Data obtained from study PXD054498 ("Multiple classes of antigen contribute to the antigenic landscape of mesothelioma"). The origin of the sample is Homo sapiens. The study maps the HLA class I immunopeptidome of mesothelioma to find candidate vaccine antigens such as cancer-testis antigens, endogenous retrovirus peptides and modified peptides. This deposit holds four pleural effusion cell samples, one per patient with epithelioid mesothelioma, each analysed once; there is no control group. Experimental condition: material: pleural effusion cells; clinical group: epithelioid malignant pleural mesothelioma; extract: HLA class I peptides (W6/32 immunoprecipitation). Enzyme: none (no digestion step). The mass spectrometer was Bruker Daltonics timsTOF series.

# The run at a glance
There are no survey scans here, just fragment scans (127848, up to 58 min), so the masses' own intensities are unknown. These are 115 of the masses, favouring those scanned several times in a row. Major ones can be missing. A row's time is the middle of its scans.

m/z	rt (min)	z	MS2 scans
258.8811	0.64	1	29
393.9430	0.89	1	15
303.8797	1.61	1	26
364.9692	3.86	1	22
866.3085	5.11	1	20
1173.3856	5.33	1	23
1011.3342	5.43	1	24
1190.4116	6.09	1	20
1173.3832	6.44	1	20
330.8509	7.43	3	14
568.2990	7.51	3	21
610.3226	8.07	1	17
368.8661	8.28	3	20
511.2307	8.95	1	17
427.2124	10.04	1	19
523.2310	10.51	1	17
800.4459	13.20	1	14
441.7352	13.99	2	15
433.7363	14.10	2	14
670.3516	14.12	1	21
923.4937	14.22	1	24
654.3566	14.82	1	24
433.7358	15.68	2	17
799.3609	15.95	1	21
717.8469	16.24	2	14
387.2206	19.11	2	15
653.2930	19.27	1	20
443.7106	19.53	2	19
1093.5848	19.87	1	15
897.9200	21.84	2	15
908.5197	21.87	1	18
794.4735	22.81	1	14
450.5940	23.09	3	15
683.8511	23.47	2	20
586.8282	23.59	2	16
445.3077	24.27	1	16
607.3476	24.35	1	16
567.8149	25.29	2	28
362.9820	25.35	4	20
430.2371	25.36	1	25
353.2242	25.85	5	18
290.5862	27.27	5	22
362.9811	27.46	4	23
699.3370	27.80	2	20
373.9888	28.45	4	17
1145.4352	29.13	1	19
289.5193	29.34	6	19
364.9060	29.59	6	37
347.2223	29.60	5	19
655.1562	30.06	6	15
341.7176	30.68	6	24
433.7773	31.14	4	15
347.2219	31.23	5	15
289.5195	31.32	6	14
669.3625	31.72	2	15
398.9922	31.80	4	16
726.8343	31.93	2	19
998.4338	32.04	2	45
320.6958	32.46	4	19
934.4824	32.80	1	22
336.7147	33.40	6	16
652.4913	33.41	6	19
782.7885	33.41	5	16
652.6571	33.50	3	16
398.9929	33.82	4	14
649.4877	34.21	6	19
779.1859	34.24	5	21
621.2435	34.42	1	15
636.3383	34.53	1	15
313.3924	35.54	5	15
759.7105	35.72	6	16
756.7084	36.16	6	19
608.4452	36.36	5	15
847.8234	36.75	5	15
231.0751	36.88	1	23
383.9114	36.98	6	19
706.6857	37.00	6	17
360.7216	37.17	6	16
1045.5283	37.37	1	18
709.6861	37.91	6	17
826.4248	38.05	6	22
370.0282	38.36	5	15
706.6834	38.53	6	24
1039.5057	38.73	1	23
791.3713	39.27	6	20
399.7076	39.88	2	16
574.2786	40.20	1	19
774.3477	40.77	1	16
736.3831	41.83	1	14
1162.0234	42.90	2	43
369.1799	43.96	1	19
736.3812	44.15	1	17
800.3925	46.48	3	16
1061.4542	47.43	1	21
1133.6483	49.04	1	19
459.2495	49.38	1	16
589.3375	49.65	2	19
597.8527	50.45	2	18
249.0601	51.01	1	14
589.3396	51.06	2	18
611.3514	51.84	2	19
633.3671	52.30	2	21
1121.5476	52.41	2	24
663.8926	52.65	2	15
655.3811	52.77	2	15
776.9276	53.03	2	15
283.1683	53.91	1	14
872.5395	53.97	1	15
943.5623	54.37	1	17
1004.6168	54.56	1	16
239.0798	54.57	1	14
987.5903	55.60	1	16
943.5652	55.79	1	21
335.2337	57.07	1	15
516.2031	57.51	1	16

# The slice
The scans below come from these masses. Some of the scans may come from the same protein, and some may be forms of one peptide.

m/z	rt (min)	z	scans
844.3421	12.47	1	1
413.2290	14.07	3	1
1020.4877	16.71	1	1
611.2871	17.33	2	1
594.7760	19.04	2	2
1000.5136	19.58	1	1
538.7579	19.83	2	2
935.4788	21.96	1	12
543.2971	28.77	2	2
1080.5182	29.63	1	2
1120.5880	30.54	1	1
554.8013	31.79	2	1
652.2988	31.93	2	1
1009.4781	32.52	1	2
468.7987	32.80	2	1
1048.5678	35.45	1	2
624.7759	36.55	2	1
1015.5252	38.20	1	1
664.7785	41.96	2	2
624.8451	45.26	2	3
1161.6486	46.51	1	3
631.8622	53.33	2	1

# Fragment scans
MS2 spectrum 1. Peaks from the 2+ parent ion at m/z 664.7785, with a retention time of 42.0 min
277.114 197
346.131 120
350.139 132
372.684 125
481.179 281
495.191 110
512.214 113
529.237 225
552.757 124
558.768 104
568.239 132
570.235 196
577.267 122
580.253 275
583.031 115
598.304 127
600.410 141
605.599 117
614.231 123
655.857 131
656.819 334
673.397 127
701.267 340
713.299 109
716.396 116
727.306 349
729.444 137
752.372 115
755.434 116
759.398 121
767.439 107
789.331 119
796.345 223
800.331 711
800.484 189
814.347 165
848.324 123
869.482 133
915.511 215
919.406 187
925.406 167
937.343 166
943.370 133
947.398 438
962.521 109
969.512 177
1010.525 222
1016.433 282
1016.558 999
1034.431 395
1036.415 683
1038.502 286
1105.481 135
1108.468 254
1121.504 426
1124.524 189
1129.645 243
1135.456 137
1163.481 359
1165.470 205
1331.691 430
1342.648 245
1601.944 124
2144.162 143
Leading candidate: GYPDHMVFSEF, very high, 99%
Peak identities:
277.114 197 y2-H2O
346.131 120 n/a
350.139 132 internal-PDH
372.684 125 n/a
481.179 281 internal-PDHM
495.191 110 n/a
512.214 113 n/a
529.237 225 y4
552.757 124 n/a
558.768 104 n/a
568.239 132 n/a
570.235 196 b5
577.267 122 n/a
580.253 275 internal-PDHMV
583.031 115 n/a
598.304 127 n/a
600.410 141 n/a
605.599 117 n/a
614.231 123 n/a
655.857 131 n/a
656.819 334 n/a
673.397 127 n/a
701.267 340 b6
713.299 109 n/a
716.396 116 n/a
727.306 349 n/a
729.444 137 n/a
752.372 115 n/a
755.434 116 n/a
759.398 121 n/a
767.439 107 n/a
789.331 119 n/a
796.345 223 n/a
800.331 711 b7
800.484 189 n/a
814.347 165 n/a
848.324 123 n/a
869.482 133 n/a
915.511 215 n/a
919.406 187 a8
925.406 167 n/a
937.343 166 n/a
943.370 133 n/a
947.398 438 b8
962.521 109 n/a
969.512 177 n/a
1010.525 222 n/a
1016.433 282 b9-H2O
1016.558 999 n/a
1034.431 395 b9
1036.415 683 n/a
1038.502 286 n/a
1105.481 135 n/a
1108.468 254 y9
1121.504 426 n/a
1124.524 189 n/a
1129.645 243 n/a
1135.456 137 n/a
1163.481 359 b10
1165.470 205 n/a
1331.691 430 n/a
1342.648 245 n/a
1601.944 124 n/a
2144.162 143 n/a

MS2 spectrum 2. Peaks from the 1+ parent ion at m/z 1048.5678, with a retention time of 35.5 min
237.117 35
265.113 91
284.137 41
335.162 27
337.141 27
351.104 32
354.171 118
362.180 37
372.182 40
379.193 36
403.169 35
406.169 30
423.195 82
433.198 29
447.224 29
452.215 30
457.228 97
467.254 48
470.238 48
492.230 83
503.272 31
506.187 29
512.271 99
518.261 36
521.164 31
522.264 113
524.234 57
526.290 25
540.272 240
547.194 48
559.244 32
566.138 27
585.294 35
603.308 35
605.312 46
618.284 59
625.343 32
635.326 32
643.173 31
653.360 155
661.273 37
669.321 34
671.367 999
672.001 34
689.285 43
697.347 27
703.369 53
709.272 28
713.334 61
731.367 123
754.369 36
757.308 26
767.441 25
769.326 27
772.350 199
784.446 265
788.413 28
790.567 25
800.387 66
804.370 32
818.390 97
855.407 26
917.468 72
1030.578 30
Leading candidate: TYLPAGQSVL, very high, 99%
Peak identities:
237.117 35 a2
265.113 91 b2
284.137 41 n/a
335.162 27 n/a
337.141 27 n/a
351.104 32 n/a
354.171 118 internal-PAGQ
362.180 37 n/a
372.182 40 internal-GQSV
379.193 36 n/a
403.169 35 n/a
406.169 30 n/a
423.195 82 n/a
433.198 29 n/a
447.224 29 n/a
452.215 30 n/a
457.228 97 n/a
467.254 48 n/a
470.238 48 n/a
492.230 83 n/a
503.272 31 y5
506.187 29 n/a
512.271 99 n/a
518.261 36 n/a
521.164 31 n/a
522.264 113 n/a
524.234 57 n/a
526.290 25 n/a
540.272 240 internal-PAGQSV
547.194 48 n/a
559.244 32 n/a
566.138 27 n/a
585.294 35 b6-H2O
603.308 35 b6
605.312 46 n/a
618.284 59 n/a
625.343 32 n/a
635.326 32 n/a
643.173 31 n/a
653.360 155 y7-H2O
661.273 37 n/a
669.321 34 n/a
671.367 999 y7
672.001 34 n/a
689.285 43 n/a
697.347 27 n/a
703.369 53 a7
709.272 28 n/a
713.334 61 b7-H2O
731.367 123 b7
754.369 36 n/a
757.308 26 n/a
767.441 25 y8-NH3
769.326 27 n/a
772.350 199 n/a
784.446 265 y8
788.413 28 n/a
790.567 25 n/a
800.387 66 b8-H2O
804.370 32 n/a
818.390 97 b8
855.407 26 n/a
917.468 72 b9
1030.578 30 prec-H2O

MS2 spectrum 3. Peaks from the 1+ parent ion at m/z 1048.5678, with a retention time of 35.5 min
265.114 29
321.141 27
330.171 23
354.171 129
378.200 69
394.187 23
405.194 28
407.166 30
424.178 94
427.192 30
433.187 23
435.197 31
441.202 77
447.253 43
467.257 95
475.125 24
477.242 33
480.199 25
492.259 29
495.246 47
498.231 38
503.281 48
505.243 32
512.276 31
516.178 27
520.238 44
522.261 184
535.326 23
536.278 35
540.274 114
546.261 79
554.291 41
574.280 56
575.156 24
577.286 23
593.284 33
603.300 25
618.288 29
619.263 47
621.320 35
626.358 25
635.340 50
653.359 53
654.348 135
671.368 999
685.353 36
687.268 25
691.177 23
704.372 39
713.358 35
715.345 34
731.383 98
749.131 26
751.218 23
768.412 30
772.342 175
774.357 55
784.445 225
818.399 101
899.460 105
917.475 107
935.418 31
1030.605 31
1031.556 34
The same precursor as scan 2 and at about the same time. Shared peaks include scan 2's b2, b6, b7, b8, b9, y5, y7 and y8.
Leading candidate: TYLPAGQSVL, very high, 99%
Peak identities:
265.114 29 b2
321.141 27 n/a
330.171 23 n/a
354.171 129 internal-PAGQ
378.200 69 b3
394.187 23 n/a
405.194 28 n/a
407.166 30 n/a
424.178 94 n/a
427.192 30 n/a
433.187 23 n/a
435.197 31 n/a
441.202 77 internal-PAGQS
447.253 43 n/a
467.257 95 n/a
475.125 24 n/a
477.242 33 n/a
480.199 25 n/a
492.259 29 n/a
495.246 47 n/a
498.231 38 n/a
503.281 48 y5
505.243 32 n/a
512.276 31 n/a
516.178 27 n/a
520.238 44 n/a
522.261 184 n/a
535.326 23 n/a
536.278 35 n/a
540.274 114 internal-PAGQSV
546.261 79 n/a
554.291 41 n/a
574.280 56 n/a
575.156 24 n/a
577.286 23 n/a
593.284 33 n/a
603.300 25 b6
618.288 29 n/a
619.263 47 n/a
621.320 35 n/a
626.358 25 n/a
635.340 50 n/a
653.359 53 y7-H2O
654.348 135 y7-NH3
671.368 999 y7
685.353 36 n/a
687.268 25 n/a
691.177 23 n/a
704.372 39 n/a
713.358 35 b7-H2O
715.345 34 n/a
731.383 98 b7
749.131 26 n/a
751.218 23 n/a
768.412 30 n/a
772.342 175 n/a
774.357 55 n/a
784.445 225 y8
818.399 101 b8
899.460 105 b9-H2O
917.475 107 b9
935.418 31 n/a
1030.605 31 n/a
1031.556 34 prec-NH3

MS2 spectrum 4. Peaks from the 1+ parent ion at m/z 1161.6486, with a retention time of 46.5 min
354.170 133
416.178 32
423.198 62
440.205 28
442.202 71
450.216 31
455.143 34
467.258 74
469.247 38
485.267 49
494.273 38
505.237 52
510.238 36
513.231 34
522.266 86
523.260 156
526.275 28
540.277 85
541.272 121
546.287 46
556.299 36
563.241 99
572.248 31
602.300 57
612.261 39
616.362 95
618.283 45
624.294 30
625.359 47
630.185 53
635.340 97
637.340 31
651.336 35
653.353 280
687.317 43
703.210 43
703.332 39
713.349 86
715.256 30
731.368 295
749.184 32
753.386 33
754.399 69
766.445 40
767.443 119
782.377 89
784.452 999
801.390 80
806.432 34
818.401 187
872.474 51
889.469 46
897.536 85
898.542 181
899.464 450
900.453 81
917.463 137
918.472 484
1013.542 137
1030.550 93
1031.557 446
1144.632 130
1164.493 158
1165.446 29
Relative to scan 2, this peptide measures about 113.08 Da heavier. The peaks in common include scan 2's b7, b8 and b9. Shifted by that mass: scan 2's y5 to 616.362 (y6 here), y7 to 784.452 (y8 here), y8 to 897.536 (y9 here).
Leading candidate: TYLPAGQSVLL, very high, 99%
Peak identities:
354.170 133 internal-PAGQ
416.178 32 n/a
423.198 62 n/a
440.205 28 n/a
442.202 71 n/a
450.216 31 n/a
455.143 34 n/a
467.258 74 n/a
469.247 38 n/a
485.267 49 n/a
494.273 38 n/a
505.237 52 n/a
510.238 36 n/a
513.231 34 n/a
522.266 86 n/a
523.260 156 n/a
526.275 28 n/a
540.277 85 internal-PAGQSV
541.272 121 n/a
546.287 46 b5
556.299 36 n/a
563.241 99 n/a
572.248 31 n/a
602.300 57 n/a
612.261 39 n/a
616.362 95 y6
618.283 45 n/a
624.294 30 n/a
625.359 47 n/a
630.185 53 n/a
635.340 97 n/a
637.340 31 n/a
651.336 35 n/a
653.353 280 n/a
687.317 43 n/a
703.210 43 n/a
703.332 39 n/a
713.349 86 n/a
715.256 30 n/a
731.368 295 b7
749.184 32 n/a
753.386 33 n/a
754.399 69 n/a
766.445 40 y8-H2O
767.443 119 n/a
782.377 89 n/a
784.452 999 y8
801.390 80 n/a
806.432 34 n/a
818.401 187 b8
872.474 51 n/a
889.469 46 a9
897.536 85 y9
898.542 181 n/a
899.464 450 b9-H2O
900.453 81 b9-H2O+i
917.463 137 b9
918.472 484 n/a
1013.542 137 n/a
1030.550 93 b10
1031.557 446 n/a
1144.632 130 n/a
1164.493 158 n/a
1165.446 29 n/a

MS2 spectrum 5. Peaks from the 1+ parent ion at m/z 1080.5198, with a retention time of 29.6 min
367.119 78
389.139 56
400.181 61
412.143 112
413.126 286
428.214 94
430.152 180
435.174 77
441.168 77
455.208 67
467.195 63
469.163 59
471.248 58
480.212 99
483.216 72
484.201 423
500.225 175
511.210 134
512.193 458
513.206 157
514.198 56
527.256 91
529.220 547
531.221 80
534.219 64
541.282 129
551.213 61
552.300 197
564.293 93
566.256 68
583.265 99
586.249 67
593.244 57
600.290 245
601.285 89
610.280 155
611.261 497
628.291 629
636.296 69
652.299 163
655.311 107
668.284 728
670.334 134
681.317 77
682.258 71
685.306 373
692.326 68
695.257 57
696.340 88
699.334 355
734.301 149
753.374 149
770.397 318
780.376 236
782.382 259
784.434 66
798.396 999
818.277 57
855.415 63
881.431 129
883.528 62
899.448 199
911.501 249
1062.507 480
Leading candidate: QEGDVVGITY, very high, 99%
Peak identities:
367.119 78 n/a
389.139 56 n/a
400.181 61 n/a
412.143 112 n/a
413.126 286 n/a
428.214 94 n/a
430.152 180 b4
435.174 77 n/a
441.168 77 n/a
455.208 67 n/a
467.195 63 n/a
469.163 59 n/a
471.248 58 n/a
480.212 99 n/a
483.216 72 n/a
484.201 423 n/a
500.225 175 n/a
511.210 134 b5-H2O
512.193 458 b5-NH3
513.206 157 n/a
514.198 56 n/a
527.256 91 n/a
529.220 547 b5
531.221 80 n/a
534.219 64 n/a
541.282 129 n/a
551.213 61 n/a
552.300 197 y5
564.293 93 n/a
566.256 68 n/a
583.265 99 n/a
586.249 67 n/a
593.244 57 n/a
600.290 245 a6
601.285 89 a6+i
610.280 155 b6-H2O
611.261 497 b6-NH3
628.291 629 b6
636.296 69 n/a
652.299 163 n/a
655.311 107 n/a
668.284 728 b7-NH3
670.334 134 n/a
681.317 77 n/a
682.258 71 n/a
685.306 373 b7
692.326 68 n/a
695.257 57 n/a
696.340 88 n/a
699.334 355 n/a
734.301 149 n/a
753.374 149 n/a
770.397 318 a8
780.376 236 b8-H2O
782.382 259 n/a
784.434 66 n/a
798.396 999 b8
818.277 57 n/a
855.415 63 n/a
881.431 129 b9-H2O
883.528 62 n/a
899.448 199 b9
911.501 249 n/a
1062.507 480 prec-H2O

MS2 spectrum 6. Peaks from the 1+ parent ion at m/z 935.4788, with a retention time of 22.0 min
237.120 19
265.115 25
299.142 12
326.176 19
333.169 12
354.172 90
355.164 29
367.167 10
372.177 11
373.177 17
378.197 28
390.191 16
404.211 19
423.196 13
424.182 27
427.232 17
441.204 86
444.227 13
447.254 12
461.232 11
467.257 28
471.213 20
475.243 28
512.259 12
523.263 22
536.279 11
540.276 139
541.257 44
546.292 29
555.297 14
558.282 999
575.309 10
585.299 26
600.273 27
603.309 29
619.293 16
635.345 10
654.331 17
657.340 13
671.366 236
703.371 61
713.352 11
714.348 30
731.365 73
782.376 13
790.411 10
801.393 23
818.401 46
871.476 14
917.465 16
Relative to scan 2, the neutral mass is about 113.09 Da lighter. The peaks in common include that scan's b2, b6, b7 and b8. Moved by the same mass: that scan's y5 to 390.191 (y4 here), y7 to 558.282 (y6 here), y8 to 671.366 (y7 here).
Leading candidate: TYLPAGQSV, very high, 99%
Peak identities:
237.120 19 a2
265.115 25 b2
299.142 12 n/a
326.176 19 n/a
333.169 12 y3
354.172 90 internal-PAGQ
355.164 29 n/a
367.167 10 n/a
372.177 11 y4-H2O
373.177 17 n/a
378.197 28 b3
390.191 16 y4
404.211 19 n/a
423.196 13 n/a
424.182 27 n/a
427.232 17 n/a
441.204 86 internal-PAGQS
444.227 13 n/a
447.254 12 a4
461.232 11 y5
467.257 28 n/a
471.213 20 n/a
475.243 28 b4
512.259 12 n/a
523.263 22 n/a
536.279 11 n/a
540.276 139 y6-H2O
541.257 44 y6-NH3
546.292 29 b5
555.297 14 n/a
558.282 999 y6
575.309 10 a6
585.299 26 b6-H2O
600.273 27 n/a
603.309 29 b6
619.293 16 n/a
635.345 10 n/a
654.331 17 y7-NH3
657.340 13 n/a
671.366 236 y7
703.371 61 a7
713.352 11 b7-H2O
714.348 30 b7-NH3
731.365 73 b7
782.376 13 n/a
790.411 10 a8
801.393 23 n/a
818.401 46 b8
871.476 14 n/a
917.465 16 prec-H2O

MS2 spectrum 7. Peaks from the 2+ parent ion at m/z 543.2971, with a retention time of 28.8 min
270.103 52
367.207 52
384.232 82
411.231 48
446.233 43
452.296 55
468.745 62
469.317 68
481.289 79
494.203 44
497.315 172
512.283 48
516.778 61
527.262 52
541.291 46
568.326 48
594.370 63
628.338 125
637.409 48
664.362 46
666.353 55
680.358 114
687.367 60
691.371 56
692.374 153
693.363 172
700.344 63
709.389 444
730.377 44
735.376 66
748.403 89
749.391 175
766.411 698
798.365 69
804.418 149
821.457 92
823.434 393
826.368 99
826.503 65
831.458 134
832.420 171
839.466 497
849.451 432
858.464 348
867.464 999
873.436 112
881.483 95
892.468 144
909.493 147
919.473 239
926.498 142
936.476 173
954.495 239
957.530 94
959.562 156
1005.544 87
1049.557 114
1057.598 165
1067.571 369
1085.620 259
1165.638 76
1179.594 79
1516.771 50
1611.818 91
Leading candidate: QVRLPDGTSL, very high, 99%
Peak identities:
270.103 52 internal-PDG
367.207 52 b3-NH3
384.232 82 b3
411.231 48 n/a
446.233 43 n/a
452.296 55 n/a
468.745 62 b9-H2O^2
469.317 68 a4
481.289 79 n/a
494.203 44 n/a
497.315 172 b4
512.283 48 n/a
516.778 61 n/a
527.262 52 n/a
541.291 46 n/a
568.326 48 n/a
594.370 63 b5
628.338 125 n/a
637.409 48 n/a
664.362 46 n/a
666.353 55 n/a
680.358 114 n/a
687.367 60 n/a
691.371 56 n/a
692.374 153 b6-NH3
693.363 172 n/a
700.344 63 n/a
709.389 444 b6
730.377 44 n/a
735.376 66 n/a
748.403 89 b7-H2O
749.391 175 b7-NH3
766.411 698 b7
798.365 69 n/a
804.418 149 n/a
821.457 92 n/a
823.434 393 n/a
826.368 99 n/a
826.503 65 n/a
831.458 134 n/a
832.420 171 n/a
839.466 497 a8
849.451 432 b8-H2O
858.464 348 y8
867.464 999 b8
873.436 112 n/a
881.483 95 n/a
892.468 144 n/a
909.493 147 n/a
919.473 239 n/a
926.498 142 a9
936.476 173 b9-H2O
954.495 239 b9
957.530 94 y9
959.562 156 n/a
1005.544 87 n/a
1049.557 114 n/a
1057.598 165 n/a
1067.571 369 n/a
1085.620 259 n/a
1165.638 76 n/a
1179.594 79 n/a
1516.771 50 n/a
1611.818 91 n/a

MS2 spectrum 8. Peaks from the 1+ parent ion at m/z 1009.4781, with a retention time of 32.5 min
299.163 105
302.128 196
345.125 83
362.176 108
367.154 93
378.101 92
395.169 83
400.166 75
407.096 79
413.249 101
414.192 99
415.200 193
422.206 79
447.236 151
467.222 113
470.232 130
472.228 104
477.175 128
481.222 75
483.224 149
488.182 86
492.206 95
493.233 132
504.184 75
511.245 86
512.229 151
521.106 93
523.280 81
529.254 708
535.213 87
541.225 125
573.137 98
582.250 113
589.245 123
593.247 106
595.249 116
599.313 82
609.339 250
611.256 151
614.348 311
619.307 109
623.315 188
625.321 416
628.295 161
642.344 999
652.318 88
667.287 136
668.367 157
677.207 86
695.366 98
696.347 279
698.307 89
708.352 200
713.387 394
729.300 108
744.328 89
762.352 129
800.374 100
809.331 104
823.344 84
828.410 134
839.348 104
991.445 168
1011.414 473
Leading candidate: TEALNIADY, very high, 99%
Peak identities:
299.163 105 internal-ALN
302.128 196 b3
345.125 83 n/a
362.176 108 n/a
367.154 93 n/a
378.101 92 n/a
395.169 83 n/a
400.166 75 n/a
407.096 79 n/a
413.249 101 n/a
414.192 99 internal-NIAD
415.200 193 b4
422.206 79 n/a
447.236 151 n/a
467.222 113 n/a
470.232 130 n/a
472.228 104 n/a
477.175 128 n/a
481.222 75 y4
483.224 149 n/a
488.182 86 n/a
492.206 95 n/a
493.233 132 n/a
504.184 75 n/a
511.245 86 b5-H2O
512.229 151 b5-NH3
521.106 93 n/a
523.280 81 n/a
529.254 708 b5
535.213 87 n/a
541.225 125 n/a
573.137 98 n/a
582.250 113 n/a
589.245 123 n/a
593.247 106 n/a
595.249 116 y5
599.313 82 n/a
609.339 250 n/a
611.256 151 n/a
614.348 311 a6
619.307 109 n/a
623.315 188 n/a
625.321 416 b6-NH3
628.295 161 n/a
642.344 999 b6
652.318 88 n/a
667.287 136 n/a
668.367 157 n/a
677.207 86 n/a
695.366 98 b7-H2O
696.347 279 b7-NH3
698.307 89 n/a
708.352 200 y6
713.387 394 b7
729.300 108 n/a
744.328 89 n/a
762.352 129 y7-NH3
800.374 100 n/a
809.331 104 n/a
823.344 84 n/a
828.410 134 b8
839.348 104 n/a
991.445 168 prec-H2O
1011.414 473 n/a

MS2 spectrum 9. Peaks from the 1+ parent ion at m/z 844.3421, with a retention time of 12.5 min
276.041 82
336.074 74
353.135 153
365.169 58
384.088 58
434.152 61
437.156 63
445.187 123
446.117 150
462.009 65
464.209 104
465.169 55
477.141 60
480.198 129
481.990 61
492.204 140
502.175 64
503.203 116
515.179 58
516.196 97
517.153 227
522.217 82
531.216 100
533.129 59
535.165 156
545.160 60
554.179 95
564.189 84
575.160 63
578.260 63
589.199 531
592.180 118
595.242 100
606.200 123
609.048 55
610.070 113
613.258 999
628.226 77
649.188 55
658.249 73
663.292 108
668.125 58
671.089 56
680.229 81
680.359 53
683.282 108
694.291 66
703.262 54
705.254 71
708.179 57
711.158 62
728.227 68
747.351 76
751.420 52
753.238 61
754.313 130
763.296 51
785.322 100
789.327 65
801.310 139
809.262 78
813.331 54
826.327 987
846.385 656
Leading candidate: SGSPYGGGY, high, 95%
Peak identities:
276.041 82 n/a
336.074 74 n/a
353.135 153 y4
365.169 58 n/a
384.088 58 n/a
434.152 61 n/a
437.156 63 n/a
445.187 123 n/a
446.117 150 n/a
462.009 65 n/a
464.209 104 a5
465.169 55 n/a
477.141 60 n/a
480.198 129 n/a
481.990 61 n/a
492.204 140 b5
502.175 64 n/a
503.203 116 n/a
515.179 58 n/a
516.196 97 y5
517.153 227 n/a
522.217 82 n/a
531.216 100 b6-H2O
533.129 59 n/a
535.165 156 n/a
545.160 60 n/a
554.179 95 n/a
564.189 84 n/a
575.160 63 n/a
578.260 63 n/a
589.199 531 n/a
592.180 118 n/a
595.242 100 n/a
606.200 123 n/a
609.048 55 n/a
610.070 113 n/a
613.258 999 y6
628.226 77 n/a
649.188 55 n/a
658.249 73 n/a
663.292 108 b8
668.125 58 n/a
671.089 56 n/a
680.229 81 n/a
680.359 53 n/a
683.282 108 n/a
694.291 66 n/a
703.262 54 n/a
705.254 71 n/a
708.179 57 n/a
711.158 62 n/a
728.227 68 n/a
747.351 76 n/a
751.420 52 n/a
753.238 61 n/a
754.313 130 n/a
763.296 51 n/a
785.322 100 n/a
789.327 65 n/a
801.310 139 n/a
809.262 78 n/a
813.331 54 n/a
826.327 987 prec-H2O
846.385 656 n/a

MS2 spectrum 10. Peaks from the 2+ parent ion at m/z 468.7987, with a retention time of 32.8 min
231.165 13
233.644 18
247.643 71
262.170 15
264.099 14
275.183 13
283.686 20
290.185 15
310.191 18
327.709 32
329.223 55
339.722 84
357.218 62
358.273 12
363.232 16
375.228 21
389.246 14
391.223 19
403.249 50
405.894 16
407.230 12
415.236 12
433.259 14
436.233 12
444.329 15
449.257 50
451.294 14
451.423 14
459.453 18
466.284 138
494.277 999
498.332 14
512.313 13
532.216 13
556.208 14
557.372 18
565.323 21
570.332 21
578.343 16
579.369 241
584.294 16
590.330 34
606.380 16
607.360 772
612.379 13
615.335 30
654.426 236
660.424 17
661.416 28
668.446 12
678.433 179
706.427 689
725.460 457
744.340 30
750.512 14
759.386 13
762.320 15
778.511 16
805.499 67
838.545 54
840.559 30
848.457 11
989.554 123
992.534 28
Leading candidate: KPGPVQVVL, very high, 98%
Peak identities:
231.165 13 y2
233.644 18 n/a
247.643 71 n/a
262.170 15 n/a
264.099 14 n/a
275.183 13 n/a
283.686 20 n/a
290.185 15 n/a
310.191 18 n/a
327.709 32 n/a
329.223 55 n/a
339.722 84 n/a
357.218 62 n/a
358.273 12 n/a
363.232 16 n/a
375.228 21 n/a
389.246 14 n/a
391.223 19 n/a
403.249 50 b8^2
405.894 16 n/a
407.230 12 n/a
415.236 12 n/a
433.259 14 n/a
436.233 12 n/a
444.329 15 n/a
449.257 50 n/a
451.294 14 n/a
451.423 14 n/a
459.453 18 n/a
466.284 138 n/a
494.277 999 n/a
498.332 14 n/a
512.313 13 n/a
532.216 13 n/a
556.208 14 n/a
557.372 18 y5
565.323 21 n/a
570.332 21 n/a
578.343 16 n/a
579.369 241 a6
584.294 16 n/a
590.330 34 b6-NH3
606.380 16 n/a
607.360 772 b6
612.379 13 n/a
615.335 30 n/a
654.426 236 y6
660.424 17 n/a
661.416 28 n/a
668.446 12 n/a
678.433 179 a7
706.427 689 b7
725.460 457 n/a
744.340 30 n/a
750.512 14 n/a
759.386 13 n/a
762.320 15 n/a
778.511 16 n/a
805.499 67 b8
838.545 54 n/a
840.559 30 n/a
848.457 11 n/a
989.554 123 n/a
992.534 28 n/a

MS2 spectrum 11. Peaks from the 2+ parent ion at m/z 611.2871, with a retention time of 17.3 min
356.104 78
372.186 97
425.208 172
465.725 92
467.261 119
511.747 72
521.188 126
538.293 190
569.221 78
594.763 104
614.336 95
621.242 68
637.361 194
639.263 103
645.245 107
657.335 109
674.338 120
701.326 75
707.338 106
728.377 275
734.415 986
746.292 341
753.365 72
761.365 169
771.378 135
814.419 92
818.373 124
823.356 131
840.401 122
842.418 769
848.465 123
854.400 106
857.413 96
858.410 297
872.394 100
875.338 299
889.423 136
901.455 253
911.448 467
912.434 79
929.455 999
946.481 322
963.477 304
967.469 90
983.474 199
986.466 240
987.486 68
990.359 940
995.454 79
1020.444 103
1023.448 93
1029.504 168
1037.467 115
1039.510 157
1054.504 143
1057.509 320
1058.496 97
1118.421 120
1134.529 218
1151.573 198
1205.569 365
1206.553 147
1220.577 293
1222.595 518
Leading candidate: EEDNPVIRSY, very high, 99%
Peak identities:
356.104 78 b3-H2O
372.186 97 n/a
425.208 172 y3
465.725 92 n/a
467.261 119 n/a
511.747 72 b9-H2O^2
521.188 126 n/a
538.293 190 y4
569.221 78 n/a
594.763 104 n/a
614.336 95 n/a
621.242 68 n/a
637.361 194 y5
639.263 103 n/a
645.245 107 n/a
657.335 109 n/a
674.338 120 n/a
701.326 75 n/a
707.338 106 n/a
728.377 275 n/a
734.415 986 y6
746.292 341 n/a
753.365 72 n/a
761.365 169 n/a
771.378 135 n/a
814.419 92 n/a
818.373 124 n/a
823.356 131 n/a
840.401 122 n/a
842.418 769 n/a
848.465 123 y7
854.400 106 n/a
857.413 96 n/a
858.410 297 n/a
872.394 100 n/a
875.338 299 n/a
889.423 136 n/a
901.455 253 n/a
911.448 467 n/a
912.434 79 n/a
929.455 999 n/a
946.481 322 n/a
963.477 304 y8
967.469 90 n/a
983.474 199 n/a
986.466 240 n/a
987.486 68 n/a
990.359 940 n/a
995.454 79 n/a
1020.444 103 n/a
1023.448 93 b9-NH3
1029.504 168 n/a
1037.467 115 n/a
1039.510 157 n/a
1054.504 143 n/a
1057.509 320 n/a
1058.496 97 n/a
1118.421 120 n/a
1134.529 218 n/a
1151.573 198 n/a
1205.569 365 n/a
1206.553 147 n/a
1220.577 293 n/a
1222.595 518 n/a
Likely co-fragmented peptide: APAARFNNSQF/2 at m/z 611.80, with 467.261 b5, 614.336 b6, 728.377 b7, 842.418 b8, 912.434 y7, 929.455 b9, 1054.504 y9, 1057.509 b10

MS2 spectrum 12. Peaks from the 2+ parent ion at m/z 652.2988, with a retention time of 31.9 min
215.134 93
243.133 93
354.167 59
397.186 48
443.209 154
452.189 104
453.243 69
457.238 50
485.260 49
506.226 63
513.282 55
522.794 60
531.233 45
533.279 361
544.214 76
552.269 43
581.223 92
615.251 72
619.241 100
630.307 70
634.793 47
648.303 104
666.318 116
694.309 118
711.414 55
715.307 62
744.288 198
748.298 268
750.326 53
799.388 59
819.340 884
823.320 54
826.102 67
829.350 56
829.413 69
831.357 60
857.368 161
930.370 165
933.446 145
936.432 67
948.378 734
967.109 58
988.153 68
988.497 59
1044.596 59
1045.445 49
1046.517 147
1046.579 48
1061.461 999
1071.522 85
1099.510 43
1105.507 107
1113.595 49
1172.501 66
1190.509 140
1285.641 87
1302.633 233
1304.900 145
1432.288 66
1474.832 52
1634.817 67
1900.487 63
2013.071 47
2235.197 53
Leading candidate: LEIEAENHYW, very high, 99%
Peak identities:
215.134 93 a2
243.133 93 b2
354.167 59 n/a
397.186 48 n/a
443.209 154 internal-EIEA
452.189 104 internal-AENH
453.243 69 n/a
457.238 50 n/a
485.260 49 b4
506.226 63 n/a
513.282 55 n/a
522.794 60 n/a
531.233 45 y8^2
533.279 361 n/a
544.214 76 internal-ENHY
552.269 43 n/a
581.223 92 n/a
615.251 72 n/a
619.241 100 n/a
630.307 70 n/a
634.793 47 n/a
648.303 104 n/a
666.318 116 n/a
694.309 118 n/a
711.414 55 n/a
715.307 62 n/a
744.288 198 n/a
748.298 268 y5
750.326 53 n/a
799.388 59 b7
819.340 884 y6
823.320 54 n/a
826.102 67 n/a
829.350 56 n/a
829.413 69 n/a
831.357 60 n/a
857.368 161 n/a
930.370 165 y7-H2O
933.446 145 n/a
936.432 67 b8
948.378 734 y7
967.109 58 n/a
988.153 68 n/a
988.497 59 n/a
1044.596 59 n/a
1045.445 49 n/a
1046.517 147 n/a
1046.579 48 n/a
1061.461 999 y8
1071.522 85 n/a
1099.510 43 b9
1105.507 107 n/a
1113.595 49 n/a
1172.501 66 y9-H2O
1190.509 140 y9
1285.641 87 n/a
1302.633 233 n/a
1304.900 145 n/a
1432.288 66 n/a
1474.832 52 n/a
1634.817 67 n/a
1900.487 63 n/a
2013.071 47 n/a
2235.197 53 n/a

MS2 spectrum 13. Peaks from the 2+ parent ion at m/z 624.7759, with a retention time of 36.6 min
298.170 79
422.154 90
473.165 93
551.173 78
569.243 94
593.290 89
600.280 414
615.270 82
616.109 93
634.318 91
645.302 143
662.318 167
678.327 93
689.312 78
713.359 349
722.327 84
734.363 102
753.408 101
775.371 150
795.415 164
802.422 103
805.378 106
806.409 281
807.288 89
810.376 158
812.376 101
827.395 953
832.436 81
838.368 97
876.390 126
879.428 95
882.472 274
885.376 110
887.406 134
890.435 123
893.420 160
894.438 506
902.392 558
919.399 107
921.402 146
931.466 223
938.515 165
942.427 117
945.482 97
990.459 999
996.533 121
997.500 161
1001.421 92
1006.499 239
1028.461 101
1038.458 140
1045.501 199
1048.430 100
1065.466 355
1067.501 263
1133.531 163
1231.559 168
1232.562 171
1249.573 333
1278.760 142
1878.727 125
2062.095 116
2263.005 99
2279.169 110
Leading candidate: EEYNLRDYF, very high, 99%
Peak identities:
298.170 79 n/a
422.154 90 b3
473.165 93 n/a
551.173 78 n/a
569.243 94 n/a
593.290 89 n/a
600.280 414 y4
615.270 82 n/a
616.109 93 n/a
634.318 91 n/a
645.302 143 n/a
662.318 167 n/a
678.327 93 n/a
689.312 78 n/a
713.359 349 y5
722.327 84 n/a
734.363 102 n/a
753.408 101 n/a
775.371 150 n/a
795.415 164 n/a
802.422 103 n/a
805.378 106 b6
806.409 281 n/a
807.288 89 n/a
810.376 158 y6-NH3
812.376 101 n/a
827.395 953 y6
832.436 81 n/a
838.368 97 n/a
876.390 126 n/a
879.428 95 n/a
882.472 274 n/a
885.376 110 n/a
887.406 134 n/a
890.435 123 n/a
893.420 160 n/a
894.438 506 n/a
902.392 558 b7-H2O
919.399 107 n/a
921.402 146 n/a
931.466 223 n/a
938.515 165 n/a
942.427 117 n/a
945.482 97 n/a
990.459 999 y7
996.533 121 n/a
997.500 161 n/a
1001.421 92 n/a
1006.499 239 n/a
1028.461 101 n/a
1038.458 140 n/a
1045.501 199 n/a
1048.430 100 n/a
1065.466 355 b8-H2O
1067.501 263 n/a
1133.531 163 n/a
1231.559 168 n/a
1232.562 171 n/a
1249.573 333 n/a
1278.760 142 n/a
1878.727 125 n/a
2062.095 116 n/a
2263.005 99 n/a
2279.169 110 n/a

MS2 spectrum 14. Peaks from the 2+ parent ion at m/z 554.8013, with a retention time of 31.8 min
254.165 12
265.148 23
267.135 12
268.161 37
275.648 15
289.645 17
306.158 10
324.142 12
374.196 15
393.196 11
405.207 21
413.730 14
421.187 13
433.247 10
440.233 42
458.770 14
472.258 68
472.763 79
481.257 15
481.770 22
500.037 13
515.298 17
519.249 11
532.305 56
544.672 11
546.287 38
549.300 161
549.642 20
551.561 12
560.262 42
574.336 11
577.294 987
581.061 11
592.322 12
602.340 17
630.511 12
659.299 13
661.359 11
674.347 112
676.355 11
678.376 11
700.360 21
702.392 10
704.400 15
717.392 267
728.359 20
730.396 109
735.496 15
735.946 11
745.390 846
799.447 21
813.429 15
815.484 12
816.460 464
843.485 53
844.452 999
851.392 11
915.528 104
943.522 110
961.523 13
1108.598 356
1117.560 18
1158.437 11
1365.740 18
Leading candidate: RPWHPAVVF, very high, 99%
Peak identities:
254.165 12 b2
265.148 23 y2
267.135 12 n/a
268.161 37 internal-PAV
275.648 15 n/a
289.645 17 n/a
306.158 10 internal-HPA
324.142 12 internal-WH
374.196 15 n/a
393.196 11 n/a
405.207 21 n/a
413.730 14 b7-H2O^2
421.187 13 n/a
433.247 10 n/a
440.233 42 b3
458.770 14 n/a
472.258 68 b8^2
472.763 79 b8^2+i
481.257 15 n/a
481.770 22 n/a
500.037 13 n/a
515.298 17 n/a
519.249 11 n/a
532.305 56 y5
544.672 11 n/a
546.287 38 prec-NH3^2
549.300 161 a4
549.642 20 n/a
551.561 12 n/a
560.262 42 b4-NH3
574.336 11 n/a
577.294 987 b4
581.061 11 n/a
592.322 12 n/a
602.340 17 n/a
630.511 12 n/a
659.299 13 n/a
661.359 11 n/a
674.347 112 b5
676.355 11 n/a
678.376 11 n/a
700.360 21 n/a
702.392 10 n/a
704.400 15 n/a
717.392 267 a6
728.359 20 b6-NH3
730.396 109 n/a
735.496 15 n/a
735.946 11 n/a
745.390 846 b6
799.447 21 n/a
813.429 15 n/a
815.484 12 n/a
816.460 464 a7
843.485 53 n/a
844.452 999 b7
851.392 11 n/a
915.528 104 a8
943.522 110 b8
961.523 13 n/a
1108.598 356 prec
1117.560 18 n/a
1158.437 11 n/a
1365.740 18 n/a

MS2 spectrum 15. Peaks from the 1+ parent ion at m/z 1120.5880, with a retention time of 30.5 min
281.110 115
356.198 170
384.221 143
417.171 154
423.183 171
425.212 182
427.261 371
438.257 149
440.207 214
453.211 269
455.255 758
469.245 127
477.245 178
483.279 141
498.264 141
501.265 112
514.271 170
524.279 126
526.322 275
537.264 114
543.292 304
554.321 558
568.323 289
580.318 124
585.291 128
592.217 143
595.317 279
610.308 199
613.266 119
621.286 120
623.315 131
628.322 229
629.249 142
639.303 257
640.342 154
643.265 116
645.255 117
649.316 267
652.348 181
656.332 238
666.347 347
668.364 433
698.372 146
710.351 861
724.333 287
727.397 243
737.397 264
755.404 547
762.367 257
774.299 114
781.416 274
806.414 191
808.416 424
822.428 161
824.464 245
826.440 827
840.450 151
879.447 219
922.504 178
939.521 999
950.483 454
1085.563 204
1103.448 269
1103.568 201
Leading candidate: AVAGGVVNSALY, very high, 99%
Peak identities:
281.110 115 n/a
356.198 170 b5
384.221 143 n/a
417.171 154 n/a
423.183 171 n/a
425.212 182 n/a
427.261 371 a6
438.257 149 n/a
440.207 214 n/a
453.211 269 n/a
455.255 758 b6
469.245 127 n/a
477.245 178 n/a
483.279 141 n/a
498.264 141 n/a
501.265 112 n/a
514.271 170 n/a
524.279 126 n/a
526.322 275 a7
537.264 114 n/a
543.292 304 n/a
554.321 558 b7
568.323 289 n/a
580.318 124 n/a
585.291 128 n/a
592.217 143 n/a
595.317 279 n/a
610.308 199 n/a
613.266 119 n/a
621.286 120 n/a
623.315 131 n/a
628.322 229 n/a
629.249 142 n/a
639.303 257 n/a
640.342 154 n/a
643.265 116 n/a
645.255 117 n/a
649.316 267 y6-NH3
652.348 181 n/a
656.332 238 n/a
666.347 347 y6
668.364 433 b8
698.372 146 n/a
710.351 861 n/a
724.333 287 n/a
727.397 243 a9
737.397 264 b9-H2O
755.404 547 b9
762.367 257 n/a
774.299 114 n/a
781.416 274 n/a
806.414 191 n/a
808.416 424 b10-H2O
822.428 161 y8
824.464 245 n/a
826.440 827 b10
840.450 151 n/a
879.447 219 y9
922.504 178 b11-NH3
939.521 999 b11
950.483 454 y10
1085.563 204 n/a
1103.448 269 n/a
1103.568 201 prec-NH3

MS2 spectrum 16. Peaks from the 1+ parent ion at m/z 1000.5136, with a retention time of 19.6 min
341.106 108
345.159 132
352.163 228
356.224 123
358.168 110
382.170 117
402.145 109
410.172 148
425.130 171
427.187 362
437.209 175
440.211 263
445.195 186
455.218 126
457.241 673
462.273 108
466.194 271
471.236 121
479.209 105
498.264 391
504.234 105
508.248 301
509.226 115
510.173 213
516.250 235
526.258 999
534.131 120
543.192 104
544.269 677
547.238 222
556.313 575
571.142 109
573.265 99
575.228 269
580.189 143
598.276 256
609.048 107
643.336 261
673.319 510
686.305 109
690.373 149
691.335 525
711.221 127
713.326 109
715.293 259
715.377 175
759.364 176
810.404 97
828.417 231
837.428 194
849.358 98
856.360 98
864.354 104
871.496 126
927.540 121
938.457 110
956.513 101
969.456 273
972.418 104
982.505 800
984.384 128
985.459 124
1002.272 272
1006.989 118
Leading candidate: ATNASVFKY, high, 90%
Peak identities:
341.106 108 n/a
345.159 132 n/a
352.163 228 n/a
356.224 123 n/a
358.168 110 b4
382.170 117 n/a
402.145 109 n/a
410.172 148 n/a
425.130 171 n/a
427.187 362 b5-H2O
437.209 175 n/a
440.211 263 n/a
445.195 186 b5
455.218 126 n/a
457.241 673 y3
462.273 108 internal-SVFK
466.194 271 n/a
471.236 121 n/a
479.209 105 n/a
498.264 391 n/a
504.234 105 n/a
508.248 301 n/a
509.226 115 n/a
510.173 213 n/a
516.250 235 n/a
526.258 999 b6-H2O
534.131 120 n/a
543.192 104 n/a
544.269 677 b6
547.238 222 n/a
556.313 575 y4
571.142 109 n/a
573.265 99 n/a
575.228 269 n/a
580.189 143 n/a
598.276 256 n/a
609.048 107 n/a
643.336 261 y5
673.319 510 b7-H2O
686.305 109 n/a
690.373 149 n/a
691.335 525 b7
711.221 127 n/a
713.326 109 n/a
715.293 259 n/a
715.377 175 n/a
759.364 176 n/a
810.404 97 y7-H2O
828.417 231 y7
837.428 194 n/a
849.358 98 n/a
856.360 98 n/a
864.354 104 n/a
871.496 126 n/a
927.540 121 n/a
938.457 110 n/a
956.513 101 n/a
969.456 273 n/a
972.418 104 n/a
982.505 800 prec-H2O
984.384 128 n/a
985.459 124 n/a
1002.272 272 n/a
1006.989 118 n/a

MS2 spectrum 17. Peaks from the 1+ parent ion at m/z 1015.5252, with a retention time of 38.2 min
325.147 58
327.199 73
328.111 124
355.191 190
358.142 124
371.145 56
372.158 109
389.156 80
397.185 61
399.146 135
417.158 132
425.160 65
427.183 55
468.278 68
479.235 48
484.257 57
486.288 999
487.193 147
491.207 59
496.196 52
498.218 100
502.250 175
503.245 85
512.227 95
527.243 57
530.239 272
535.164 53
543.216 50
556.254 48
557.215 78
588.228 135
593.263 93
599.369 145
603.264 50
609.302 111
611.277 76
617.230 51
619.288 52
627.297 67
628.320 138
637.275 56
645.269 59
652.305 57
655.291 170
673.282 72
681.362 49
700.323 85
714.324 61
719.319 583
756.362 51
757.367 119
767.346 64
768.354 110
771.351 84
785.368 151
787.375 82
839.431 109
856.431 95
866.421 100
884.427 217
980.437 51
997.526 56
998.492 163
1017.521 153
Leading candidate: EESALPSAVL, very high, 99%
Peak identities:
325.147 58 n/a
327.199 73 n/a
328.111 124 n/a
355.191 190 internal-PSAV
358.142 124 n/a
371.145 56 n/a
372.158 109 n/a
389.156 80 n/a
397.185 61 n/a
399.146 135 n/a
417.158 132 b4
425.160 65 n/a
427.183 55 n/a
468.278 68 y5-H2O
479.235 48 n/a
484.257 57 n/a
486.288 999 y5
487.193 147 n/a
491.207 59 n/a
496.196 52 n/a
498.218 100 n/a
502.250 175 a5
503.245 85 a5+i
512.227 95 b5-H2O
527.243 57 n/a
530.239 272 b5
535.164 53 n/a
543.216 50 n/a
556.254 48 n/a
557.215 78 n/a
588.228 135 n/a
593.263 93 n/a
599.369 145 y6
603.264 50 n/a
609.302 111 n/a
611.277 76 n/a
617.230 51 n/a
619.288 52 n/a
627.297 67 b6
628.320 138 n/a
637.275 56 n/a
645.269 59 n/a
652.305 57 n/a
655.291 170 n/a
673.282 72 n/a
681.362 49 n/a
700.323 85 n/a
714.324 61 b7
719.319 583 n/a
756.362 51 n/a
757.367 119 a8
767.346 64 b8-H2O
768.354 110 n/a
771.351 84 n/a
785.368 151 b8
787.375 82 n/a
839.431 109 n/a
856.431 95 a9
866.421 100 b9-H2O
884.427 217 b9
980.437 51 n/a
997.526 56 prec-H2O
998.492 163 prec-NH3
1017.521 153 n/a

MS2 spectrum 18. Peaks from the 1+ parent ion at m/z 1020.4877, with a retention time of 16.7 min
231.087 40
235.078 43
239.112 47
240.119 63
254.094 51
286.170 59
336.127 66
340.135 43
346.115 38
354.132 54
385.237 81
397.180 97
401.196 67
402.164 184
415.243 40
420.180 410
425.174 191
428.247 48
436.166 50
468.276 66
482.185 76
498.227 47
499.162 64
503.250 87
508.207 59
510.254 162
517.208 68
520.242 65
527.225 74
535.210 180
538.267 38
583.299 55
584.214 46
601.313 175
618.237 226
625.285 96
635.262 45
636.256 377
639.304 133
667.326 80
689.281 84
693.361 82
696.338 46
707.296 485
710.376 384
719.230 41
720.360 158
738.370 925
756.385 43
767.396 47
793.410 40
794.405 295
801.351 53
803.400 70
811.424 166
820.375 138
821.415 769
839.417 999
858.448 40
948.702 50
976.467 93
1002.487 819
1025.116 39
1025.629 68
Leading candidate: SIIATDHTY, very high, 99%
Peak identities:
231.087 40 n/a
235.078 43 n/a
239.112 47 internal-HT
240.119 63 n/a
254.094 51 n/a
286.170 59 internal-IAT
336.127 66 internal-TDH-H2O
340.135 43 n/a
346.115 38 n/a
354.132 54 internal-TDH
385.237 81 b4
397.180 97 n/a
401.196 67 internal-IATD
402.164 184 n/a
415.243 40 n/a
420.180 410 y3
425.174 191 internal-ATDH
428.247 48 n/a
436.166 50 n/a
468.276 66 b5-H2O
482.185 76 n/a
498.227 47 n/a
499.162 64 n/a
503.250 87 n/a
508.207 59 n/a
510.254 162 n/a
517.208 68 n/a
520.242 65 n/a
527.225 74 n/a
535.210 180 y4
538.267 38 n/a
583.299 55 b6-H2O
584.214 46 n/a
601.313 175 b6
618.237 226 n/a
625.285 96 n/a
635.262 45 n/a
636.256 377 y5
639.304 133 n/a
667.326 80 n/a
689.281 84 y6-H2O
693.361 82 n/a
696.338 46 n/a
707.296 485 y6
710.376 384 a7
719.230 41 n/a
720.360 158 b7-H2O
738.370 925 b7
756.385 43 n/a
767.396 47 n/a
793.410 40 n/a
794.405 295 n/a
801.351 53 n/a
803.400 70 n/a
811.424 166 a8
820.375 138 y7
821.415 769 n/a
839.417 999 b8
858.448 40 n/a
948.702 50 n/a
976.467 93 n/a
1002.487 819 prec-H2O
1025.116 39 n/a
1025.629 68 n/a

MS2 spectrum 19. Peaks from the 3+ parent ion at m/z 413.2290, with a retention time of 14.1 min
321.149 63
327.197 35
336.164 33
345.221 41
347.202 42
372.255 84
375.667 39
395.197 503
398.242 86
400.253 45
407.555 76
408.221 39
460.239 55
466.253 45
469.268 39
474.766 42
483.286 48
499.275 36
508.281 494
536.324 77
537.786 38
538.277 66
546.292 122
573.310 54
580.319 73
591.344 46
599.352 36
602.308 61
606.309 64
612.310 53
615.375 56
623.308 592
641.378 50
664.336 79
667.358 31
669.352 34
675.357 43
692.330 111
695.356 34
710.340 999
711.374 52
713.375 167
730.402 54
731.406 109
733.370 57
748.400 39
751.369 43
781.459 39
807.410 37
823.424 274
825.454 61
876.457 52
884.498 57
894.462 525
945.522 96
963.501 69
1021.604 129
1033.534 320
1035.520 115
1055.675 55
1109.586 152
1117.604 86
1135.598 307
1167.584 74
Leading candidate: KSKALSDLGRY, very high, 99%
Peak identities:
321.149 63 y2-NH3
327.197 35 b3-NH3
336.164 33 n/a
345.221 41 n/a
347.202 42 n/a
372.255 84 n/a
375.667 39 n/a
395.197 503 y3
398.242 86 n/a
400.253 45 internal-SKAL
407.555 76 prec-NH3^3
408.221 39 n/a
460.239 55 n/a
466.253 45 n/a
469.268 39 n/a
474.766 42 n/a
483.286 48 n/a
499.275 36 n/a
508.281 494 y4
536.324 77 n/a
537.786 38 n/a
538.277 66 n/a
546.292 122 y10-H2O^2
573.310 54 n/a
580.319 73 n/a
591.344 46 n/a
599.352 36 n/a
602.308 61 n/a
606.309 64 n/a
612.310 53 n/a
615.375 56 b6
623.308 592 y5
641.378 50 n/a
664.336 79 n/a
667.358 31 n/a
669.352 34 n/a
675.357 43 n/a
692.330 111 y6-H2O
695.356 34 n/a
710.340 999 y6
711.374 52 n/a
713.375 167 b7-NH3
730.402 54 b7
731.406 109 n/a
733.370 57 n/a
748.400 39 n/a
751.369 43 n/a
781.459 39 n/a
807.410 37 n/a
823.424 274 y7
825.454 61 n/a
876.457 52 y8-H2O
884.498 57 n/a
894.462 525 y8
945.522 96 n/a
963.501 69 n/a
1021.604 129 n/a
1033.534 320 n/a
1035.520 115 n/a
1055.675 55 n/a
1109.586 152 y10
1117.604 86 n/a
1135.598 307 n/a
1167.584 74 n/a

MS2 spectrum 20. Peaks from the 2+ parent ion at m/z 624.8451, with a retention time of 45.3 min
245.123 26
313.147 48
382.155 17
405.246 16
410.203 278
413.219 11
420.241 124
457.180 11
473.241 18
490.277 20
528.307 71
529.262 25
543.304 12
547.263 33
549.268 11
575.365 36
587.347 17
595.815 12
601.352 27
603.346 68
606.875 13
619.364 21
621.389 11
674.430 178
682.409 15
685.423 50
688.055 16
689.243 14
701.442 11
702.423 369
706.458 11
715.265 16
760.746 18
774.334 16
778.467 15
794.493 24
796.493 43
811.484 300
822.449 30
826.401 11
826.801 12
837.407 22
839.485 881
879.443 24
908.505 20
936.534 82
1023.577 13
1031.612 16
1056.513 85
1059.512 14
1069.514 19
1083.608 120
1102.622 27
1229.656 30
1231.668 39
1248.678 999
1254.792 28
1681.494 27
Leading candidate: RYLGIVHPFF, very high, 99%
Peak identities:
245.123 26 internal-PF
313.147 48 y2
382.155 17 n/a
405.246 16 a3
410.203 278 y3
413.219 11 n/a
420.241 124 b7^2
457.180 11 n/a
473.241 18 b4-NH3
490.277 20 b4
528.307 71 n/a
529.262 25 n/a
543.304 12 n/a
547.263 33 y4
549.268 11 n/a
575.365 36 a5
587.347 17 n/a
595.815 12 n/a
601.352 27 n/a
603.346 68 b5
606.875 13 n/a
619.364 21 n/a
621.389 11 n/a
674.430 178 a6
682.409 15 n/a
685.423 50 n/a
688.055 16 n/a
689.243 14 n/a
701.442 11 n/a
702.423 369 b6
706.458 11 n/a
715.265 16 n/a
760.746 18 n/a
774.334 16 n/a
778.467 15 n/a
794.493 24 n/a
796.493 43 n/a
811.484 300 a7
822.449 30 b7-NH3
826.401 11 n/a
826.801 12 n/a
837.407 22 n/a
839.485 881 b7
879.443 24 n/a
908.505 20 n/a
936.534 82 b8
1023.577 13 n/a
1031.612 16 n/a
1056.513 85 n/a
1059.512 14 n/a
1069.514 19 n/a
1083.608 120 b9
1102.622 27 n/a
1229.656 30 n/a
1231.668 39 n/a
1248.678 999 prec
1254.792 28 n/a
1681.494 27 n/a

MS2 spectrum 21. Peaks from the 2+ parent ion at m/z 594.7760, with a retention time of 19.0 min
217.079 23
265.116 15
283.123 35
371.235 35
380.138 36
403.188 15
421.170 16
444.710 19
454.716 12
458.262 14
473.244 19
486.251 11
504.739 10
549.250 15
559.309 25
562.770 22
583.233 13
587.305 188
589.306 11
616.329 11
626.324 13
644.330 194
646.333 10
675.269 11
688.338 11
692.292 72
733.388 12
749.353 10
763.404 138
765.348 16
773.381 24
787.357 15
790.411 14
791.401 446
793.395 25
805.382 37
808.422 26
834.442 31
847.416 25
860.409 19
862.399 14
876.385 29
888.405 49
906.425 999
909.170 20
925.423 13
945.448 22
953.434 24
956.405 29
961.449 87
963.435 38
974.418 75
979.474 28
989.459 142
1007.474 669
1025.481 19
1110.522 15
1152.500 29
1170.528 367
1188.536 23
Leading candidate: TLRSEGFDTY, very high, 99%
Peak identities:
217.079 23 internal-SE
265.116 15 y2-H2O
283.123 35 y2
371.235 35 b3
380.138 36 y3-H2O
403.188 15 n/a
421.170 16 internal-SEGF
444.710 19 b8-H2O^2
454.716 12 n/a
458.262 14 b4
473.244 19 n/a
486.251 11 n/a
504.739 10 n/a
549.250 15 n/a
559.309 25 a5
562.770 22 n/a
583.233 13 n/a
587.305 188 b5
589.306 11 n/a
616.329 11 a6
626.324 13 b6-H2O
644.330 194 b6
646.333 10 n/a
675.269 11 n/a
688.338 11 n/a
692.292 72 n/a
733.388 12 n/a
749.353 10 n/a
763.404 138 a7
765.348 16 n/a
773.381 24 b7-H2O
787.357 15 n/a
790.411 14 n/a
791.401 446 b7
793.395 25 n/a
805.382 37 n/a
808.422 26 n/a
834.442 31 n/a
847.416 25 n/a
860.409 19 n/a
862.399 14 n/a
876.385 29 n/a
888.405 49 b8-H2O
906.425 999 b8
909.170 20 n/a
925.423 13 n/a
945.448 22 n/a
953.434 24 n/a
956.405 29 y8-H2O
961.449 87 n/a
963.435 38 n/a
974.418 75 y8
979.474 28 a9
989.459 142 b9-H2O
1007.474 669 b9
1025.481 19 n/a
1110.522 15 n/a
1152.500 29 n/a
1170.528 367 n/a
1188.536 23 prec

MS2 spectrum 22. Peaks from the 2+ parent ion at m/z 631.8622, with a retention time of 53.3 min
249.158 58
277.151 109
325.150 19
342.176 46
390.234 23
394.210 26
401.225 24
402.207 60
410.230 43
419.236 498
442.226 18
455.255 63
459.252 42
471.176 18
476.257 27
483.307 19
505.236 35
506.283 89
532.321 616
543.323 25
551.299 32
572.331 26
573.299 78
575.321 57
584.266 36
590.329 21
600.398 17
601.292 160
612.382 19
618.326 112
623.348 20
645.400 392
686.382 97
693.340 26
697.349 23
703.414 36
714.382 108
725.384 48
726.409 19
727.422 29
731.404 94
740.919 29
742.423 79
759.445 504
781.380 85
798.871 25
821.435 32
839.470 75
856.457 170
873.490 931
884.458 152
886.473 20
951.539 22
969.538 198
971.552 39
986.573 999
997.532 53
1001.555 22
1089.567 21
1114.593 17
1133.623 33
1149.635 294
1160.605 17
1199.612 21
Leading candidate: IYLNNIIPRF, very high, 99%
Peak identities:
249.158 58 a2
277.151 109 b2
325.150 19 n/a
342.176 46 internal-LNN
390.234 23 b3
394.210 26 n/a
401.225 24 y3-H2O
402.207 60 y3-NH3
410.230 43 n/a
419.236 498 y3
442.226 18 n/a
455.255 63 internal-LNNI
459.252 42 n/a
471.176 18 n/a
476.257 27 n/a
483.307 19 n/a
505.236 35 internal-YLNN
506.283 89 n/a
532.321 616 y4
543.323 25 n/a
551.299 32 n/a
572.331 26 n/a
573.299 78 n/a
575.321 57 y9^2
584.266 36 n/a
590.329 21 a5
600.398 17 n/a
601.292 160 b5-NH3
612.382 19 n/a
618.326 112 b5
623.348 20 prec-NH3^2
645.400 392 y5
686.382 97 n/a
693.340 26 n/a
697.349 23 n/a
703.414 36 a6
714.382 108 b6-NH3
725.384 48 n/a
726.409 19 n/a
727.422 29 n/a
731.404 94 b6
740.919 29 n/a
742.423 79 y6-NH3
759.445 504 y6
781.380 85 n/a
798.871 25 n/a
821.435 32 n/a
839.470 75 n/a
856.457 170 y7-NH3
873.490 931 y7
884.458 152 n/a
886.473 20 n/a
951.539 22 n/a
969.538 198 y8-NH3
971.552 39 n/a
986.573 999 y8
997.532 53 n/a
1001.555 22 n/a
1089.567 21 n/a
1114.593 17 n/a
1133.623 33 n/a
1149.635 294 y9
1160.605 17 n/a
1199.612 21 n/a

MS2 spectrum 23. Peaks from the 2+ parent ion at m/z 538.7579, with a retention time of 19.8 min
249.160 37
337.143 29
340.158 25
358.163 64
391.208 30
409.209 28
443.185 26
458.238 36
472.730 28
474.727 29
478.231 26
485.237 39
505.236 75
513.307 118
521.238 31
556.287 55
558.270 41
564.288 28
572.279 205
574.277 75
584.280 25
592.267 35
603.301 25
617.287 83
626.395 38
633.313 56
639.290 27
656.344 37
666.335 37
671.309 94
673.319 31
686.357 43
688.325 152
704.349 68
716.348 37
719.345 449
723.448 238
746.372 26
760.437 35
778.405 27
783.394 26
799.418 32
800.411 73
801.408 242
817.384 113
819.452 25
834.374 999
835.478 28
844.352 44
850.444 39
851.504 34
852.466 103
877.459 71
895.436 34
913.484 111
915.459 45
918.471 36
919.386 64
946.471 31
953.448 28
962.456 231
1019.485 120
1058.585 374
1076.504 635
Leading candidate: GGKDFSFRY, very high, 99%
Peak identities:
249.160 37 n/a
337.143 29 n/a
340.158 25 b4-H2O
358.163 64 b4
391.208 30 internal-SFR
409.209 28 n/a
443.185 26 n/a
458.238 36 n/a
472.730 28 y7-H2O^2
474.727 29 n/a
478.231 26 internal-KDFS
485.237 39 n/a
505.236 75 b5
513.307 118 n/a
521.238 31 n/a
556.287 55 n/a
558.270 41 n/a
564.288 28 n/a
572.279 205 y4
574.277 75 n/a
584.280 25 n/a
592.267 35 b6
603.301 25 n/a
617.287 83 n/a
626.395 38 n/a
633.313 56 n/a
639.290 27 n/a
656.344 37 n/a
666.335 37 n/a
671.309 94 n/a
673.319 31 n/a
686.357 43 n/a
688.325 152 n/a
704.349 68 n/a
716.348 37 n/a
719.345 449 y5
723.448 238 n/a
746.372 26 n/a
760.437 35 n/a
778.405 27 n/a
783.394 26 n/a
799.418 32 n/a
800.411 73 n/a
801.408 242 n/a
817.384 113 n/a
819.452 25 n/a
834.374 999 y6
835.478 28 n/a
844.352 44 n/a
850.444 39 n/a
851.504 34 n/a
852.466 103 n/a
877.459 71 n/a
895.436 34 b8
913.484 111 n/a
915.459 45 n/a
918.471 36 n/a
919.386 64 n/a
946.471 31 n/a
953.448 28 n/a
962.456 231 y7
1019.485 120 y8
1058.585 374 n/a
1076.504 635 prec

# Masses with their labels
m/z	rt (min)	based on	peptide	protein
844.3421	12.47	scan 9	SGSPYGGGY	HNRNPA3
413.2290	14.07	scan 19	KSKALSDLGRY	ZC3H7A
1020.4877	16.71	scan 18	SIIATDHTY	COL6A1
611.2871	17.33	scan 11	EEDNPVIRSY	KIF13B
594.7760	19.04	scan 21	TLRSEGFDTY	PCNA
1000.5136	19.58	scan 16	ATNASVFKY	SRGAP2 (or a close relative)
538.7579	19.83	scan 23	GGKDFSFRY	ATL3
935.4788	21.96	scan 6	TYLPAGQSV	PHB1
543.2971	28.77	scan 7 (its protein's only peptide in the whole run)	QVRLPDGTSL	UBXN1 (rests on one peptide)
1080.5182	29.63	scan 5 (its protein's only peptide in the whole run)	QEGDVVGITY	SPRYD7 (rests on one peptide)
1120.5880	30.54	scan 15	AVAGGVVNSALY	PHB1
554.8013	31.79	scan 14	RPWHPAVVF	P2RY11
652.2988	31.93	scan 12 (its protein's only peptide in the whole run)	LEIEAENHYW	MRPL57 (rests on one peptide)
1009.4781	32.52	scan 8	TEALNIADY	ZC3H7A
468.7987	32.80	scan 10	KPGPVQVVL	ATL3
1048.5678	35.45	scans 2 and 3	TYLPAGQSVL	PHB1
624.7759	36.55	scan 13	EEYNLRDYF	HNRNPA3
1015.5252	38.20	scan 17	EESALPSAVL	ZC3H7A
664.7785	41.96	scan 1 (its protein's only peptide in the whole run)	GYPDHMVFSEF	MYO18A (rests on one peptide)
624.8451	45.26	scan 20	RYLGIVHPFF	P2RY11
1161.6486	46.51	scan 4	TYLPAGQSVLL	PHB1
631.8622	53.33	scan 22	IYLNNIIPRF	SRGAP2 (or a close relative)

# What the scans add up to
- Scans 2, 3, 4, 6 and 15: 4 peptides of Prohibitin 1 (PHB1, P35232). These scans cover residues 17-28 and 258-268 of its 272 residues.
- Scans 8, 17 and 19: 3 peptides of Zinc finger CCCH domain-containing protein 7A (ZC3H7A, Q8IWR0). These scans cover residues 67-75, 129-139 and 251-260 of its 971 residues.
- Scans 9 and 13: 2 peptides of Heterogeneous nuclear ribonucleoprotein A3 (HNRNPA3, P51991). These scans cover residues 138-146 and 356-364 of its 378 residues.
- Scans 10 and 23: 2 peptides of Atlastin-3 (ATL3, Q6DD88). These scans cover residues 23-31 and 405-413 of its 541 residues.
- Scans 14 and 20: 2 peptides of P2Y purinoceptor 11 (P2RY11, Q96G91). These scans cover residues 59-67 and 127-136 of its 374 residues.
- Scans 16 and 22: 2 peptides of SLIT-ROBO Rho GTPase-activating protein 2 (SRGAP2, O75044). These scans cover residues 119-128 and 259-267 of its 1071 residues. Each could also come from a close relative.